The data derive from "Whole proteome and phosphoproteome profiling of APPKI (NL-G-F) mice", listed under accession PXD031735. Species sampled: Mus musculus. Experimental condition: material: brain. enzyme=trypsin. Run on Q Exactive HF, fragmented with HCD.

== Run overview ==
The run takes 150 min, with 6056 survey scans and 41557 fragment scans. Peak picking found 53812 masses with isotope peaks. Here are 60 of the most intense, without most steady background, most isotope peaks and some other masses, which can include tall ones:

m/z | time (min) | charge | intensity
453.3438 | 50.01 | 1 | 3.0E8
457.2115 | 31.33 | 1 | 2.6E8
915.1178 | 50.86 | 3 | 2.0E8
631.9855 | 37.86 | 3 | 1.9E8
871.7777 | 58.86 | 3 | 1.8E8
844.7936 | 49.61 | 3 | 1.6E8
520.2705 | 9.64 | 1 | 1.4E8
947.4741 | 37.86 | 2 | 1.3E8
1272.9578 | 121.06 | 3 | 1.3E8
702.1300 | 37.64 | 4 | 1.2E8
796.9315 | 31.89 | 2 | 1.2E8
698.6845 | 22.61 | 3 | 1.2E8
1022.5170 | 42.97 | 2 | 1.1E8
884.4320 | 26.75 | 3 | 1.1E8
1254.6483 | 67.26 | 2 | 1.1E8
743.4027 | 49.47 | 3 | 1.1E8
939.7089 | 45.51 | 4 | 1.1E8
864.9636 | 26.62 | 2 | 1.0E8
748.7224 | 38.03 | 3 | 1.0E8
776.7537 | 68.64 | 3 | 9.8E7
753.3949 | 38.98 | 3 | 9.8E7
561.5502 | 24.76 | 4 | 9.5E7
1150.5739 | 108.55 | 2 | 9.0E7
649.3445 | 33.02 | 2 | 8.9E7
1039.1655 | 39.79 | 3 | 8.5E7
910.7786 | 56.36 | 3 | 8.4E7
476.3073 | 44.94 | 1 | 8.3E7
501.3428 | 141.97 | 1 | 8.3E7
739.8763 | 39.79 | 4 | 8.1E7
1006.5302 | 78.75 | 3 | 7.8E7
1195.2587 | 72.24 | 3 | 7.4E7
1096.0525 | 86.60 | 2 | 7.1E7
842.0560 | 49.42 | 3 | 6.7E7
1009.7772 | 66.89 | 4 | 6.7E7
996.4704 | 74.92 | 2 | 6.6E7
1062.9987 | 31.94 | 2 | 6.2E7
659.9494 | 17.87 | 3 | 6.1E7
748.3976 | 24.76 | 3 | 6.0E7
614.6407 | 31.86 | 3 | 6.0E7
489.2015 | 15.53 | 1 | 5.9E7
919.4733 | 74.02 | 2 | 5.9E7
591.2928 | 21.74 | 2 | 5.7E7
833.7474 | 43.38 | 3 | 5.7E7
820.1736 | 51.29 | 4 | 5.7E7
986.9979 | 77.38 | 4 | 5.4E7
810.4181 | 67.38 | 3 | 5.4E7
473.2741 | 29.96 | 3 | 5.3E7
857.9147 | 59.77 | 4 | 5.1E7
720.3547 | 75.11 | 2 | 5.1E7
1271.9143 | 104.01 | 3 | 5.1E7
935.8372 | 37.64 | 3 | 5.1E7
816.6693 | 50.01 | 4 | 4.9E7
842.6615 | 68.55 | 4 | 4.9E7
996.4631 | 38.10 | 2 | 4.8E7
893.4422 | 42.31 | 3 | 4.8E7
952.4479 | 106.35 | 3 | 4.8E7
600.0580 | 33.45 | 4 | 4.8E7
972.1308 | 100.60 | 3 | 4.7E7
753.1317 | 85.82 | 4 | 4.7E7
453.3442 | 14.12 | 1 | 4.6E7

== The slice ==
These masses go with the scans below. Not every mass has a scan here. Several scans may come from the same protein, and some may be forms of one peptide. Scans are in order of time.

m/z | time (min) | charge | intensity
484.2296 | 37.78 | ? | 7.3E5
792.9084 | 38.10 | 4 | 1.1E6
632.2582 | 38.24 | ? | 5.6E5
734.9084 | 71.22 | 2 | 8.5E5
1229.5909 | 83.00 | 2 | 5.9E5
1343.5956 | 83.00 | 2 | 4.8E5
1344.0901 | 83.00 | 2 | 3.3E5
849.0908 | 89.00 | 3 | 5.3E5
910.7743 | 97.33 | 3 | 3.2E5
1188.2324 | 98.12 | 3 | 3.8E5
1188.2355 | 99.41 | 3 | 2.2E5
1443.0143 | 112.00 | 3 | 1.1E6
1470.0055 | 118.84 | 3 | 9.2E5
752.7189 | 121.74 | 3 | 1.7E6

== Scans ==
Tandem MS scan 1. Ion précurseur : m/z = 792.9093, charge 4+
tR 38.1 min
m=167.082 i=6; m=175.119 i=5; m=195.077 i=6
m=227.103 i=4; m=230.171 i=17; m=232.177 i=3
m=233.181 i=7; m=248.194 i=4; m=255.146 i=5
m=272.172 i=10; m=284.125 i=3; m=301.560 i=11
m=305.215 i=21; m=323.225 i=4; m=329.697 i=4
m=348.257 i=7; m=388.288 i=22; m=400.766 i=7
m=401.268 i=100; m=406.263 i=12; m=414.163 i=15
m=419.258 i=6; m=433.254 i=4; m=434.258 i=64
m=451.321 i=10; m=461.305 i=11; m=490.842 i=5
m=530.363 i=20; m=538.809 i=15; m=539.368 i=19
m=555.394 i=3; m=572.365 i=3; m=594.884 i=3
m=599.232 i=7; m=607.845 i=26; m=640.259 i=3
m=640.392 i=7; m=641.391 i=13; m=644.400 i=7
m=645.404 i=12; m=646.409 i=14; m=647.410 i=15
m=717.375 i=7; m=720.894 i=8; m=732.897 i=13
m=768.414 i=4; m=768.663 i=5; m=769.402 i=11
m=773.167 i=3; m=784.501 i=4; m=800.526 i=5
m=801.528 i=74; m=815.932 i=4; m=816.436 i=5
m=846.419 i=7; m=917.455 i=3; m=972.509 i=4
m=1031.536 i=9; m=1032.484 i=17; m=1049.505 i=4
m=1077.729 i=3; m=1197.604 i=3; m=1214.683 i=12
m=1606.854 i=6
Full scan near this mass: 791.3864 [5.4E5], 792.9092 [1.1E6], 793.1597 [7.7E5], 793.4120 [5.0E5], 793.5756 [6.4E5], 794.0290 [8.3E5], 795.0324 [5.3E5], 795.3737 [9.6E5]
ID: [+304.2071]-EPGEEADK[+304.2071]PS[+79.9663]PEPGSGDPK[+304.2071]PR (prob. 0.99)
From: Opioid growth factor receptor-like protein 1 (Ogfrl1, Q8VE52)
What each peak is: 175.119 y1; 227.103 int PE; 255.146 y2-NH3; 272.172 y2; 284.125 int PGE; 305.215 cleaved tag; 401.268 y4++; 406.263 a1; 414.163 int PGSGD; 434.258 b1; 530.363 int K[+304.2071]P; 599.232 int PGEEAD; 607.845 y9++; 717.375 b4; 720.894 y11++; 732.897 b8++; 768.414 precursor-H3PO4++++; 768.663 precursor-H3PO4++++ isotope; 784.501 y4-NH3; 801.528 y4; 815.932 b10-H3PO4++; 816.436 b10-H3PO4++ isotope; 846.419 b5; 917.455 b6; 1032.484 b7; 1214.683 y9; 1606.854 y13-H3PO4

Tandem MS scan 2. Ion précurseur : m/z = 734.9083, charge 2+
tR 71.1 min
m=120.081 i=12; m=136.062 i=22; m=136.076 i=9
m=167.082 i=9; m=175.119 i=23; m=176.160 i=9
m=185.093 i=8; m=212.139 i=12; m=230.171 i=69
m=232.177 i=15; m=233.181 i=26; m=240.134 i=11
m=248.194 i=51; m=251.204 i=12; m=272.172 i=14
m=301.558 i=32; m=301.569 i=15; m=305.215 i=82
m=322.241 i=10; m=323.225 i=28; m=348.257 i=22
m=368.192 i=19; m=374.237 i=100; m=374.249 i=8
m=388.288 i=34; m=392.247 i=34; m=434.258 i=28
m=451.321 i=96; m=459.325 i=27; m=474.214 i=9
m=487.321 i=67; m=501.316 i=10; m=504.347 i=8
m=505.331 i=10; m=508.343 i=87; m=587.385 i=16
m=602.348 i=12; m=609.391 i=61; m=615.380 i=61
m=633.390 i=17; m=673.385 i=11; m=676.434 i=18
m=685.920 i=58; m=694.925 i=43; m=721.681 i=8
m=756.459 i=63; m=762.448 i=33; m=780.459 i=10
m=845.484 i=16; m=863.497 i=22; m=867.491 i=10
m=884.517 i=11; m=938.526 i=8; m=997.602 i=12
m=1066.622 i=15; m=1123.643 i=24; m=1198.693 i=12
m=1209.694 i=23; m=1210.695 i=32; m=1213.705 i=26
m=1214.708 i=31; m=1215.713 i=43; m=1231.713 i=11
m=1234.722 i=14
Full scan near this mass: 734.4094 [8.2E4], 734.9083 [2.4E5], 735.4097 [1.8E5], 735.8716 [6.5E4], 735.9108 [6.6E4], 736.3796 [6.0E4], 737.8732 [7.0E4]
ID: [+304.2071]-S[+79.9663]LQFTGK[+304.2071] (prob. 0.99)
From: SUN domain-containing ossification factor (Suco, Q8C341)
What each peak is: 120.081 immonium F; 305.215 cleaved tag; 451.321 y1; 487.321 b2-H3PO4; 508.343 y2; 609.391 y3; 615.380 b3-H3PO4; 685.920 precursor-H3PO4++; 756.459 y4; 762.448 b4-H3PO4; 863.497 b5-H3PO4; 867.491 y5-NH3; 884.517 y5; 997.602 y6

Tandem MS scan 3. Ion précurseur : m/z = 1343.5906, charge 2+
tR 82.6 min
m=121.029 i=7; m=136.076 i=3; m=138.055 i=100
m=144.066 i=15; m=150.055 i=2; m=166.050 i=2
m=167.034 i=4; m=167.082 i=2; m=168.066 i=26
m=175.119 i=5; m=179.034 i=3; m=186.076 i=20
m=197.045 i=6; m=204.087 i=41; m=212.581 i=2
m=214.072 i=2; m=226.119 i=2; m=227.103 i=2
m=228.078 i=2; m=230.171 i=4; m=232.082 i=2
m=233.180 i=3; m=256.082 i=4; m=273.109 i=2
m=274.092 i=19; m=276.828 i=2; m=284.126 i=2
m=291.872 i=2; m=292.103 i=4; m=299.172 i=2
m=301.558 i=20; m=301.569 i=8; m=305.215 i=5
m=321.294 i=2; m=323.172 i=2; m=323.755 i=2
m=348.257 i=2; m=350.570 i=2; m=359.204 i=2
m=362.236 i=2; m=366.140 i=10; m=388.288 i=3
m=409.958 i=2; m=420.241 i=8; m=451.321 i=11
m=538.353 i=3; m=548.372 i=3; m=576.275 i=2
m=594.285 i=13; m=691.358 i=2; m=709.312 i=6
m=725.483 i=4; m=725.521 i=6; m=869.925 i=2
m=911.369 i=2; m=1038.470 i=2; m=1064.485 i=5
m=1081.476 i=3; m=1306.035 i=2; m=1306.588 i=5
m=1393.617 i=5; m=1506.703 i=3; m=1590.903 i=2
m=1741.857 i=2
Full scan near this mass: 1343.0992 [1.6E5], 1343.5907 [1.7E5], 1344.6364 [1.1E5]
ID: [+304.2071]-DTTS[+79.9663]FEDISPQGISDDSSTGSR (prob. 0.50); alternatively [+304.2071]-DTT[+79.9663]SFEDISPQGISDDSSTGSR (prob. 0.25); alternatively [+304.2071]-DT[+79.9663]TSFEDISPQGISDDSSTGSR (prob. 0.15)
The peaks do not settle the modification site.
From: Girdin (Ccdc88a, Q5SNZ0)
What each peak is, assuming the first: 175.119 y1; 305.215 cleaved tag; 420.241 b1; 576.275 y6-H2O; 594.285 y6; 691.358 b4-H3PO4; 709.312 y7; 911.369 y9; 1081.476 y11; 1306.588 y13; 1393.617 y14; 1506.703 y15

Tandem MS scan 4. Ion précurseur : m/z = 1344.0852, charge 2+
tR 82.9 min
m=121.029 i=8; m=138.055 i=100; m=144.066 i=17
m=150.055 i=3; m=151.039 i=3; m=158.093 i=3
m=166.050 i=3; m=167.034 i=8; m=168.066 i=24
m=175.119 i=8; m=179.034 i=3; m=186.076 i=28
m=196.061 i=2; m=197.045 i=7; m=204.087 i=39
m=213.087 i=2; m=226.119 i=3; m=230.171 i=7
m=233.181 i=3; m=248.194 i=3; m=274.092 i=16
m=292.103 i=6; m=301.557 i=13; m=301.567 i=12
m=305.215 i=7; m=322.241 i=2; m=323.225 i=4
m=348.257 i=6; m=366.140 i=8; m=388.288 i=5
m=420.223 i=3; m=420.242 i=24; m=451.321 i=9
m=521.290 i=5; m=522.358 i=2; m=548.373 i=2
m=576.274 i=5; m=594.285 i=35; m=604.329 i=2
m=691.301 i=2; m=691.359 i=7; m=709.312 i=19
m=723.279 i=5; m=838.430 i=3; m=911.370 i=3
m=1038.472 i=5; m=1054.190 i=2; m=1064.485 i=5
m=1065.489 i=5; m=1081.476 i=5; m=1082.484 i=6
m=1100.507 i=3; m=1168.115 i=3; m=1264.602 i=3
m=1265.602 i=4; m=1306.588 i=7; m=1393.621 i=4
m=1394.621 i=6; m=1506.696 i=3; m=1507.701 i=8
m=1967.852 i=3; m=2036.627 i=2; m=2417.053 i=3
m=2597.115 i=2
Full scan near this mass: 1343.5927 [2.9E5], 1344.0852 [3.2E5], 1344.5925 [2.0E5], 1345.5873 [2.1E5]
ID: [+304.2071]-DTT[+79.9663]SFEDISPQGISDDSSTGSR picked at isotope +1 (prob. 0.55); alternatively [+304.2071]-DTTS[+79.9663]FEDISPQGISDDSSTGSR picked at isotope +1 (prob. 0.40)
The peaks do not settle the modification site.
From: Girdin (Ccdc88a, Q5SNZ0)
What each peak is, assuming the first: 158.093 y1-NH3; 175.119 y1; 305.215 cleaved tag; 420.223 y4; 420.242 b1; 521.290 b2; 576.274 y6-H2O; 594.285 y6; 604.329 b3-H3PO4; 691.301 y7-H2O; 691.359 b4-H3PO4; 709.312 y7; 838.430 b5-H3PO4; 911.370 y9; 1081.476 y11; 1082.484 y11 isotope; 1306.588 y13; 1393.621 y14; 1394.621 y14 isotope; 1506.696 y15; 1507.701 y15 isotope; 1967.852 y19-NH3

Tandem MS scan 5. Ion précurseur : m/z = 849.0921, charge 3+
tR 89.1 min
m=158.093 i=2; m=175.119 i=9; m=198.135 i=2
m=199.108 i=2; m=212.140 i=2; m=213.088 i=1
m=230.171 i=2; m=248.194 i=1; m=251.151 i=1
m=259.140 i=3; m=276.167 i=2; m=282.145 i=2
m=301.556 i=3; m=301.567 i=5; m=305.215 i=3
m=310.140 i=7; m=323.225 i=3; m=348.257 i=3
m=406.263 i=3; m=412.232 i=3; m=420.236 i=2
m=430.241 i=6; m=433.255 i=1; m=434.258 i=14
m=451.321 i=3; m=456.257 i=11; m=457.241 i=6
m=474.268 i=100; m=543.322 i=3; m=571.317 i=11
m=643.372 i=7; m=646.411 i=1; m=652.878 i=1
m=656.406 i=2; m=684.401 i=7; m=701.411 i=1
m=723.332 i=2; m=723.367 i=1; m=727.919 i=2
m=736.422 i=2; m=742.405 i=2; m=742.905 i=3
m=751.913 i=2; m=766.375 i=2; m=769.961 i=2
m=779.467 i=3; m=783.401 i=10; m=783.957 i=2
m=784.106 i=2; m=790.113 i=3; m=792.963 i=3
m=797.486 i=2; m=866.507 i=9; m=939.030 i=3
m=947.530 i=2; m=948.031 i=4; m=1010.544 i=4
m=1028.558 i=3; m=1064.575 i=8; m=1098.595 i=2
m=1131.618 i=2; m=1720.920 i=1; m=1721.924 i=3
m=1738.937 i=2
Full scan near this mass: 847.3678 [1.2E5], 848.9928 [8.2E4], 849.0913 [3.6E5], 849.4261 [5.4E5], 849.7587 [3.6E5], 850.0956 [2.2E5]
ID: [+304.2071]-EHLLS[+79.9663]PPRS[+79.9663]PALPPDPTTR (prob. 0.99)
From: Protein shisa-7 (Shisa7, Q8C3Q5)
What each peak is: 158.093 y1-NH3; 175.119 y1; 199.108 int PT; 213.088 int PD; 251.151 int HL; 259.140 y2-NH3; 276.167 y2; 305.215 cleaved tag; 310.140 int PPD; 406.263 a1; 434.258 b1; 456.257 y4-H2O; 457.241 y4-NH3; 474.268 y4; 543.322 a2; 571.317 b2; 656.406 a3; 684.401 b3; 742.405 y14-H3PO4++; 742.905 y14-H3PO4++ isotope; 766.375 y7-NH3; 779.467 b4-H2O; 783.401 y7; 797.486 b4; 866.507 b5-H3PO4; 1064.575 y10

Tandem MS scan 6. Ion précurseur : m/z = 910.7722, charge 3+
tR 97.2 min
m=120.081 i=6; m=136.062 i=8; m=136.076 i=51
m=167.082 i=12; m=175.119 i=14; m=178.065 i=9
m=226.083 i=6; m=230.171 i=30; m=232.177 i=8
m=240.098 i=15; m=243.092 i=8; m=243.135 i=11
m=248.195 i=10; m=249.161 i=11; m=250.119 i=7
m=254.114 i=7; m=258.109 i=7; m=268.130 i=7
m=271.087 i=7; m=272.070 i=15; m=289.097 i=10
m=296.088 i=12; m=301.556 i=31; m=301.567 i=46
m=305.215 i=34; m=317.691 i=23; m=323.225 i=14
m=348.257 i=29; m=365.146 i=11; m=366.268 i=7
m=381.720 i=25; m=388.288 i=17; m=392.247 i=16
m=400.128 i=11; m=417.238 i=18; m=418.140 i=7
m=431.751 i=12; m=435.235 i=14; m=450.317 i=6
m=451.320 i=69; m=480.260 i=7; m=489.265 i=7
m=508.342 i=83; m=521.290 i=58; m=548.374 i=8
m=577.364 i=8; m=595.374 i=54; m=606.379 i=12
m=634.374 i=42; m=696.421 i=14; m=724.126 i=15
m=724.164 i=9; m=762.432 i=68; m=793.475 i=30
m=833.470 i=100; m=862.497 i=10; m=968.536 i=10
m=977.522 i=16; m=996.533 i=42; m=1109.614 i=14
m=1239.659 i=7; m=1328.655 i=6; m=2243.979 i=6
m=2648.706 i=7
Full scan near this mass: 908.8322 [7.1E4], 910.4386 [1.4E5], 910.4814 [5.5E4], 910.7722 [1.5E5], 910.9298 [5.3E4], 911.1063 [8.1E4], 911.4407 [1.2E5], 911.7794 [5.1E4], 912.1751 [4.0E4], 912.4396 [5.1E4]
ID: [+304.2071]-SELQAYIEQC[+58.0055]QDS[+79.9663]PTSGK[+304.2071] (prob. 0.90)
From: Mucolipin-1 (Mcoln1, Q99J21)
What each peak is: 136.076 immonium Y; 240.098 int EQ-H2O; 243.135 int EL; 258.109 int EQ; 305.215 cleaved tag; 392.247 b1; 418.140 int QC[+58.0055]Q; 431.751 y6-H3PO4++; 451.320 y1; 489.265 y7-H3PO4++; 508.342 y2; 521.290 b2; 577.364 y3-H2O; 595.374 y3; 606.379 a3; 634.374 b3; 696.421 y4; 762.432 b4; 793.475 y5; 833.470 b5; 862.497 y6-H3PO4; 968.536 a6; 977.522 y7-H3PO4; 996.533 b6; 1109.614 b7

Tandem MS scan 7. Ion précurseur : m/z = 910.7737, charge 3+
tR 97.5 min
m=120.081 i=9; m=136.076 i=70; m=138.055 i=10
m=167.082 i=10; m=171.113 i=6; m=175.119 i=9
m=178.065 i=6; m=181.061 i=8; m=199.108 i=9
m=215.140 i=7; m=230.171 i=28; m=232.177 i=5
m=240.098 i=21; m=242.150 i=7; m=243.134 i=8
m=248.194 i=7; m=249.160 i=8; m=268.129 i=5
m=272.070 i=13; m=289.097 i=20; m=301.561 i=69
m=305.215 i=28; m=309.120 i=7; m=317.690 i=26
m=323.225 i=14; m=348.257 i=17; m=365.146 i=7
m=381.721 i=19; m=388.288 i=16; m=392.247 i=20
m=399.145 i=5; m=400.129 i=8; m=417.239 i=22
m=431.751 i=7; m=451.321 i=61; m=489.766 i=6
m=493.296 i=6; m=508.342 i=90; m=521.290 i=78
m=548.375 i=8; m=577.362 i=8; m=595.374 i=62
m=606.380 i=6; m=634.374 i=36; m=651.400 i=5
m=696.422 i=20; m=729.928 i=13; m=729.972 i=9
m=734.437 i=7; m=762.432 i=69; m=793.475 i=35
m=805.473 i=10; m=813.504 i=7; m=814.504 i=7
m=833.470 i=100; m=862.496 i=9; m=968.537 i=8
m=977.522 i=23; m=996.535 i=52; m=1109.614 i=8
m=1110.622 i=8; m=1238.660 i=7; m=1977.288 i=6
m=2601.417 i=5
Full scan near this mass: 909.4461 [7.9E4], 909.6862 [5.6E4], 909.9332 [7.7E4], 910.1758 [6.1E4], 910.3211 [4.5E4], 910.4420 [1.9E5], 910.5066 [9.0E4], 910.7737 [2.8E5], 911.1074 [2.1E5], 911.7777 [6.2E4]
The same precursor as scan 6 and at about the same time. Recurring here: scan 6's b5, b6, b7, y1, y2, y3, y4 and y5.
ID: [+304.2071]-SELQAYIEQC[+58.0055]QDS[+79.9663]PTSGK[+304.2071] (prob. 0.90)
From: Mucolipin-1 (Mcoln1, Q99J21)
What each peak is: 136.076 immonium Y; 171.113 int PT-CO; 199.108 int PT; 215.140 int EL-CO; 242.150 int LQ; 243.134 int EL; 305.215 cleaved tag; 392.247 b1; 431.751 y6-H3PO4++; 451.321 y1; 493.296 a2; 508.342 y2; 521.290 b2; 577.362 y3-H2O; 595.374 y3; 606.380 a3; 634.374 b3; 696.422 y4; 734.437 a4; 762.432 b4; 793.475 y5; 805.473 a5; 833.470 b5; 862.496 y6-H3PO4; 968.537 a6; 977.522 y7-H3PO4; 996.535 b6; 1109.614 b7; 1110.622 b7 isotope; 1238.660 b8

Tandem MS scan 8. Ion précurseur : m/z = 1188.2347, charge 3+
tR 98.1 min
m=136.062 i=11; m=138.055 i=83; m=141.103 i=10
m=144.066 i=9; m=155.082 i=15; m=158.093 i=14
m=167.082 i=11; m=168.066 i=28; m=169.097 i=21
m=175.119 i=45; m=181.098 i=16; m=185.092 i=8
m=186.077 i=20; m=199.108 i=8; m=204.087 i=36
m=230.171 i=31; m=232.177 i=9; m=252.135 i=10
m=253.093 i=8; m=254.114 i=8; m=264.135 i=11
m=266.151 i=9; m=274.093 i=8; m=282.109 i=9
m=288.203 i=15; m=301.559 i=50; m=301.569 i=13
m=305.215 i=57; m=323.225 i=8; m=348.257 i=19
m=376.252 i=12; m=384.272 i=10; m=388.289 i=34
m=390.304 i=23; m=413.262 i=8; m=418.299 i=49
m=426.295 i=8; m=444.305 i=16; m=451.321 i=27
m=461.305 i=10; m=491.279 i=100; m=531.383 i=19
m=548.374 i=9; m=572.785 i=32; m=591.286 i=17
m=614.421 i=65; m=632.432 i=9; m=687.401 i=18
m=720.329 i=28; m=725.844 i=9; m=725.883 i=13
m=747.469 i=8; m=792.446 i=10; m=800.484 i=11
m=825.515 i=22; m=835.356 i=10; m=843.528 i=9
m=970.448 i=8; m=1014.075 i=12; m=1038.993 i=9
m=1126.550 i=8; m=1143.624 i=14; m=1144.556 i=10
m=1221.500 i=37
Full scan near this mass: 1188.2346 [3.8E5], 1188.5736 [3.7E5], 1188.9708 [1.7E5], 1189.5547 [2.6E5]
ID: [+304.2071]-LLT[+79.9663]PNPGYGTQVGTSPAPTT[+79.9663]PTEEEDLRR picked at isotope +1 (prob. 0.15); alternatively [+304.2071]-LLT[+79.9663]PNPGYGTQVGTS[+79.9663]PAPTTPTEEEDLRR picked at isotope +1 (prob. 0.10); alternatively [+304.2071]-LLTPNPGY[+79.9663]GTQVGTSPAPTT[+79.9663]PTEEEDLRR picked at isotope +1 (prob. 0.10); alternatively [+304.2071]-LLTPNPGYGTQVGTS[+79.9663]PAPTT[+79.9663]PTEEEDLRR picked at isotope +1 (prob. 0.05)
The peaks do not settle the modification site.
From: Mucolipin-1 (Mcoln1, Q99J21), if the peptide is right
What each peak is, assuming the first: 158.093 y1-NH3; 175.119 y1; 266.151 int PAP; 305.215 cleaved tag; 390.304 a1; 418.299 b1; 426.295 y3-H2O; 444.305 y3; 531.383 b2; 572.785 y9++; 614.421 b3-H3PO4; 825.515 b5-H3PO4; 1126.550 y9-H2O; 1144.556 y9

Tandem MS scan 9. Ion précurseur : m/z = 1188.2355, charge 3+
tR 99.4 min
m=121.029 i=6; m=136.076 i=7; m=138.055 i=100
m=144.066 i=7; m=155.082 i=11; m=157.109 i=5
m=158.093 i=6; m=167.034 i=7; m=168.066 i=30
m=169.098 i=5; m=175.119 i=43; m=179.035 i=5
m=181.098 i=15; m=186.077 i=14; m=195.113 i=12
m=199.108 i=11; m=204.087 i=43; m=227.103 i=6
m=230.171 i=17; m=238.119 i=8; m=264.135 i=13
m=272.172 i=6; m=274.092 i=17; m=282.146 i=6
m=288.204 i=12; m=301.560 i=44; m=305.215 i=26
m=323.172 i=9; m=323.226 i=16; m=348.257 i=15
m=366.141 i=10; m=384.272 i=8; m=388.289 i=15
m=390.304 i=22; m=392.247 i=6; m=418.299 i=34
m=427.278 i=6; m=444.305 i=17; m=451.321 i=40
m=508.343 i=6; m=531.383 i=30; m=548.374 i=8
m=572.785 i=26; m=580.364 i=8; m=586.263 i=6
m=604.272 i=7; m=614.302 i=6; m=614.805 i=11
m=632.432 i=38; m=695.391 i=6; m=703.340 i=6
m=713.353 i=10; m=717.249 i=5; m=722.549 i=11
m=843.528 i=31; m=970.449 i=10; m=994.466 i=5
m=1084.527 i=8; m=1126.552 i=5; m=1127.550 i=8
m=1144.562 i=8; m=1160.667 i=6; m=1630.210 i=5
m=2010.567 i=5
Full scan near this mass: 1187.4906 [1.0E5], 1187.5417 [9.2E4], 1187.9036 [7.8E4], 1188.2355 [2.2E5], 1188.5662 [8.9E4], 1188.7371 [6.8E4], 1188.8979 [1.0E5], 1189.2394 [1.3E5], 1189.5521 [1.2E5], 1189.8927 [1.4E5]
ID: [+304.2071]-LLTPNPGYGTQVGTS[+79.9663]PAPTT[+79.9663]PTEEEDLRR picked at isotope +1 (prob. 0.45); alternatively [+304.2071]-LLTPNPGYGT[+79.9663]QVGTSPAPTT[+79.9663]PTEEEDLRR picked at isotope +1 (prob. 0.25); alternatively [+304.2071]-LLTPNPGYGTQVGT[+79.9663]SPAPTT[+79.9663]PTEEEDLRR picked at isotope +1 (prob. 0.15)
The peaks do not settle the modification site.
From: Mucolipin-1 (Mcoln1, Q99J21), if the peptide is right
What each peak is, assuming the first: 136.076 immonium Y; 157.109 y1-H2O; 158.093 y1-NH3; 175.119 y1; 305.215 cleaved tag; 390.304 a1; 418.299 b1; 427.278 y3-NH3; 444.305 y3; 531.383 b2; 572.785 y9++; 586.263 int PNPGYG; 604.272 int PGYGTQ; 614.302 y10-H3PO4++; 614.805 y10-H3PO4++ isotope; 632.432 b3; 713.353 y12-H3PO4++; 843.528 b5; 1126.552 y9-H2O; 1127.550 y9-H2O isotope; 1144.562 y9; 1160.667 b8

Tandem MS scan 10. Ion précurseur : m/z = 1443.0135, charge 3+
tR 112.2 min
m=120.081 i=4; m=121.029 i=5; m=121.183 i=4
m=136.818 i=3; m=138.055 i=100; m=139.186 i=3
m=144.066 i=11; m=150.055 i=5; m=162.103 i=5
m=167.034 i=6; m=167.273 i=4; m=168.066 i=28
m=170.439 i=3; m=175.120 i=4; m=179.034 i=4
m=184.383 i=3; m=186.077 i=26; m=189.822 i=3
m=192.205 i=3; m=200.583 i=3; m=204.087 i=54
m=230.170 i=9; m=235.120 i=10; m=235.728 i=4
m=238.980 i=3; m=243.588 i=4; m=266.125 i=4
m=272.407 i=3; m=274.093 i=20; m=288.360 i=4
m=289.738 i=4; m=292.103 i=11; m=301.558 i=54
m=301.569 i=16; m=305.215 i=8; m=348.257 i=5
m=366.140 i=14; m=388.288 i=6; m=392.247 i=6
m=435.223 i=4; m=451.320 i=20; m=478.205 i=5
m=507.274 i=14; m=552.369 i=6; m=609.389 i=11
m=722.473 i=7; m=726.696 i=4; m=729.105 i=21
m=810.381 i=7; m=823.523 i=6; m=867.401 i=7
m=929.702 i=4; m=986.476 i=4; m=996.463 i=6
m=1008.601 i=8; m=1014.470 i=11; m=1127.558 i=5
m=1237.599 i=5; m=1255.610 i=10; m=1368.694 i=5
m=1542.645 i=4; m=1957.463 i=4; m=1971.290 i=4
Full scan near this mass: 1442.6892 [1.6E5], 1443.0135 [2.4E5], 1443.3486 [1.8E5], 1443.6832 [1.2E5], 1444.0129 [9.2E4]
ID: [+304.2071]-SDSSEGFLQLPHQDSQDSSSVGSNS[+79.9663]LEDGQTLGTK[+304.2071] picked at isotope +1 (prob. 0.15); alternatively [+304.2071]-SDSSEGFLQLPHQDSQDSSSVGS[+79.9663]NSLEDGQTLGTK[+304.2071] picked at isotope +1 (prob. 0.15); alternatively [+304.2071]-SDSSEGFLQLPHQDS[+79.9663]QDSSSVGSNSLEDGQTLGTK[+304.2071] picked at isotope +1 (prob. 0.15); alternatively [+304.2071]-SDSSEGFLQLPHQDSQDS[+79.9663]SSVGSNSLEDGQTLGTK[+304.2071] picked at isotope +1 (prob. 0.15)
The peaks do not settle the modification site.
From: Girdin (Ccdc88a, Q5SNZ0), if the peptide is right
What each peak is, assuming the first: 120.081 immonium F; 305.215 cleaved tag; 392.247 b1; 451.320 y1; 478.205 int PHQD; 507.274 b2; 552.369 y2; 609.389 y3; 722.473 y4; 810.381 b5; 823.523 y5; 867.401 b6; 986.476 a7; 996.463 b7-H2O; 1008.601 y7; 1014.470 b7; 1127.558 b8; 1237.599 b9-H2O; 1255.610 b9; 1368.694 b10

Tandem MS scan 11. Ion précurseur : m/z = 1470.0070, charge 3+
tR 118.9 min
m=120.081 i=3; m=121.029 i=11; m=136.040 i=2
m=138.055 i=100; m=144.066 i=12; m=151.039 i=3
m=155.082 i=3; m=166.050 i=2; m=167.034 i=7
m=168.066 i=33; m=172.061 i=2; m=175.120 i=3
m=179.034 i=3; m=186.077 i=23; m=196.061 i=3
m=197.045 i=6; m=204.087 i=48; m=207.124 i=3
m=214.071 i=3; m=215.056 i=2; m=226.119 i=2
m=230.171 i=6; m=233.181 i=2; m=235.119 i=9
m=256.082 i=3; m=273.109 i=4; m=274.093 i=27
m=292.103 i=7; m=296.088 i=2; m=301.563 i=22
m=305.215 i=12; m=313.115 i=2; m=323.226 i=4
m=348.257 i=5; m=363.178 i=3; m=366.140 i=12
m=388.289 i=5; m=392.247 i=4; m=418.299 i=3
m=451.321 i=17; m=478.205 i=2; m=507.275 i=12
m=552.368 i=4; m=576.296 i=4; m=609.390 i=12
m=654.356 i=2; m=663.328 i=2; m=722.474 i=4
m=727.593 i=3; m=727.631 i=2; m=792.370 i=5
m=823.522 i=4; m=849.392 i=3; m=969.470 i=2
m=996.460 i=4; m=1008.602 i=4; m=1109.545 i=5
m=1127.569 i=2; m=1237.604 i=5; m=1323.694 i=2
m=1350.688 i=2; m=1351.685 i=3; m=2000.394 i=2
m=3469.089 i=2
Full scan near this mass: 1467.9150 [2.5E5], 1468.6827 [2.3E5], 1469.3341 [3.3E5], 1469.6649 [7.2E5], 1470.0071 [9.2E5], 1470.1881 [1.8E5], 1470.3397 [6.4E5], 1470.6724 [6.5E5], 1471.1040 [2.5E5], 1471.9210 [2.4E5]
ID: [+304.2071]-SDS[+79.9663]SEGFLQLPHQDSQDSSSVGSNS[+79.9663]LEDGQTLGTK[+304.2071] picked at isotope +2 (prob. 0.15); alternatively [+304.2071]-SDS[+79.9663]SEGFLQLPHQDSQDSSSVGS[+79.9663]NSLEDGQTLGTK[+304.2071] picked at isotope +2 (prob. 0.15); alternatively [+304.2071]-SDS[+79.9663]SEGFLQLPHQDSQDSSS[+79.9663]VGSNSLEDGQTLGTK[+304.2071] picked at isotope +2 (prob. 0.10); alternatively [+304.2071]-SDS[+79.9663]SEGFLQLPHQDSQDS[+79.9663]SSVGSNSLEDGQTLGTK[+304.2071] picked at isotope +2 (prob. 0.10)
The peaks do not settle the modification site.
From: Girdin (Ccdc88a, Q5SNZ0), if the peptide is right
What each peak is, assuming the first: 120.081 immonium F; 305.215 cleaved tag; 392.247 b1; 451.321 y1; 507.275 b2; 552.368 y2; 576.296 b3-H3PO4; 609.390 y3; 663.328 b4-H3PO4; 722.474 y4; 792.370 b5-H3PO4; 823.522 y5; 849.392 b6-H3PO4; 996.460 b7-H3PO4; 1008.602 y7; 1109.545 b8-H3PO4; 1237.604 b9-H3PO4; 1350.688 b10-H3PO4; 1351.685 b10-H3PO4 isotope

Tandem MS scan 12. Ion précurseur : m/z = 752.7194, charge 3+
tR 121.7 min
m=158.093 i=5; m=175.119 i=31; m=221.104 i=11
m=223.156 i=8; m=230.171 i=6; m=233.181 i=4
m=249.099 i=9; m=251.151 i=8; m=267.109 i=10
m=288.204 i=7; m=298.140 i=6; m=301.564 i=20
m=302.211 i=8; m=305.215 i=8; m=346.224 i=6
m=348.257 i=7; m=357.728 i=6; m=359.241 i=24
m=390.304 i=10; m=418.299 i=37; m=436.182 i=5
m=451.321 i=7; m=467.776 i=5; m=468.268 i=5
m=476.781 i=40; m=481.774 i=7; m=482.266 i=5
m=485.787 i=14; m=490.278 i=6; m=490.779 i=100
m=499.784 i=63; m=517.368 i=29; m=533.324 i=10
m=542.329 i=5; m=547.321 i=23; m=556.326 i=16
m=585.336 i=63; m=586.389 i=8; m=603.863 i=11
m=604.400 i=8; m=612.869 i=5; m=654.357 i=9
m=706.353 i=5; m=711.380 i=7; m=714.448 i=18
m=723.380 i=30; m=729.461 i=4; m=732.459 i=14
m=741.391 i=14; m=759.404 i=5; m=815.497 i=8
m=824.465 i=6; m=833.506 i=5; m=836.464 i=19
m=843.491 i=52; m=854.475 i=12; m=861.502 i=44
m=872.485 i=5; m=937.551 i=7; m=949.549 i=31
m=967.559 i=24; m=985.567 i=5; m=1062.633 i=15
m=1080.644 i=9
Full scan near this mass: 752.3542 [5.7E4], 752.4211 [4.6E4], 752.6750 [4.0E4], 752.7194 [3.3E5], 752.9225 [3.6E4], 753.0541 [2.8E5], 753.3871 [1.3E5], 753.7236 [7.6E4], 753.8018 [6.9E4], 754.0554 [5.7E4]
ID: [+304.2071]-LVS[+79.9663]QEHLLLSS[+79.9663]PEALR (prob. 0.95)
From: Protein shisa-7 (Shisa7, Q8C3Q5)
What each peak is: 158.093 y1-NH3; 175.119 y1; 223.156 int HL-CO; 249.099 int EH-H2O; 251.151 int HL; 267.109 int EH; 288.204 y2; 298.140 int PEA; 305.215 cleaved tag; 359.241 y3; 390.304 a1; 418.299 b1; 490.779 b6-H3PO4++; 517.368 b2; 547.321 b7-H3PO4++; 585.336 y5; 586.389 b3-H3PO4; 603.863 b8-H3PO4++; 654.357 y6-H3PO4; 714.448 b4-H3PO4; 741.391 y7-H3PO4; 843.491 b5-H3PO4; 854.475 y8-H3PO4; 967.559 y9-H3PO4; 1080.644 y10-H3PO4

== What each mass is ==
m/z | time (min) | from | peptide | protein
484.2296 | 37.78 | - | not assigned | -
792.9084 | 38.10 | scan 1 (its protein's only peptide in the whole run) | [+304.2071]-EPGEEADK[+304.2071]PS[+79.9663]PEPGSGDPK[+304.2071]PR | Ogfrl1 (rests on one peptide)
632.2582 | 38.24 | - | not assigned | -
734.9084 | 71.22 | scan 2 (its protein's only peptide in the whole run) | [+304.2071]-S[+79.9663]LQFTGK[+304.2071] | Suco (rests on one peptide)
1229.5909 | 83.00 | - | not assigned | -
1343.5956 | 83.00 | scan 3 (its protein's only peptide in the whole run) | [+304.2071]-DTTS[+79.9663]FEDISPQGISDDSSTGSR (site uncertain) | Ccdc88a (rests on one peptide)
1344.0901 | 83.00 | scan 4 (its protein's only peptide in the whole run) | [+304.2071]-DTT[+79.9663]SFEDISPQGISDDSSTGSR picked at isotope +1 (site uncertain) | Ccdc88a (rests on one peptide)
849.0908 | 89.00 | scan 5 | [+304.2071]-EHLLS[+79.9663]PPRS[+79.9663]PALPPDPTTR | Shisa7
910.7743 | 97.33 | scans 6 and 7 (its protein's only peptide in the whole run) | [+304.2071]-SELQAYIEQC[+58.0055]QDS[+79.9663]PTSGK[+304.2071] | Mcoln1 (rests on one peptide)
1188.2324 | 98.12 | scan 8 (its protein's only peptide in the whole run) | [+304.2071]-LLT[+79.9663]PNPGYGTQVGTSPAPTT[+79.9663]PTEEEDLRR picked at isotope +1 (only a guess) | Mcoln1, if the peptide is right (rests on one peptide)
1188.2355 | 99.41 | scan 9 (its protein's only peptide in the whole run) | [+304.2071]-LLTPNPGYGTQVGTS[+79.9663]PAPTT[+79.9663]PTEEEDLRR picked at isotope +1 (only a guess) | Mcoln1, if the peptide is right (rests on one peptide)
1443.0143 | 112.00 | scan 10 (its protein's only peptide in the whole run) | [+304.2071]-SDSSEGFLQLPHQDSQDSSSVGSNS[+79.9663]LEDGQTLGTK[+304.2071] picked at isotope +1 (only a guess) | Ccdc88a, if the peptide is right (rests on one peptide)
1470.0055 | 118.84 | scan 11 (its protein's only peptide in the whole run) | [+304.2071]-SDS[+79.9663]SEGFLQLPHQDSQDSSSVGSNS[+79.9663]LEDGQTLGTK[+304.2071] picked at isotope +2 (only a guess) | Ccdc88a, if the peptide is right (rests on one peptide)
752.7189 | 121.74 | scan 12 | [+304.2071]-LVS[+79.9663]QEHLLLSS[+79.9663]PEALR | Shisa7

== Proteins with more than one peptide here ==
- Scans 5 and 12: 2 peptides of Protein shisa-7 (Shisa7, Q8C3Q5). These scans cover residues 428-443 and 447-465 of its 558 residues.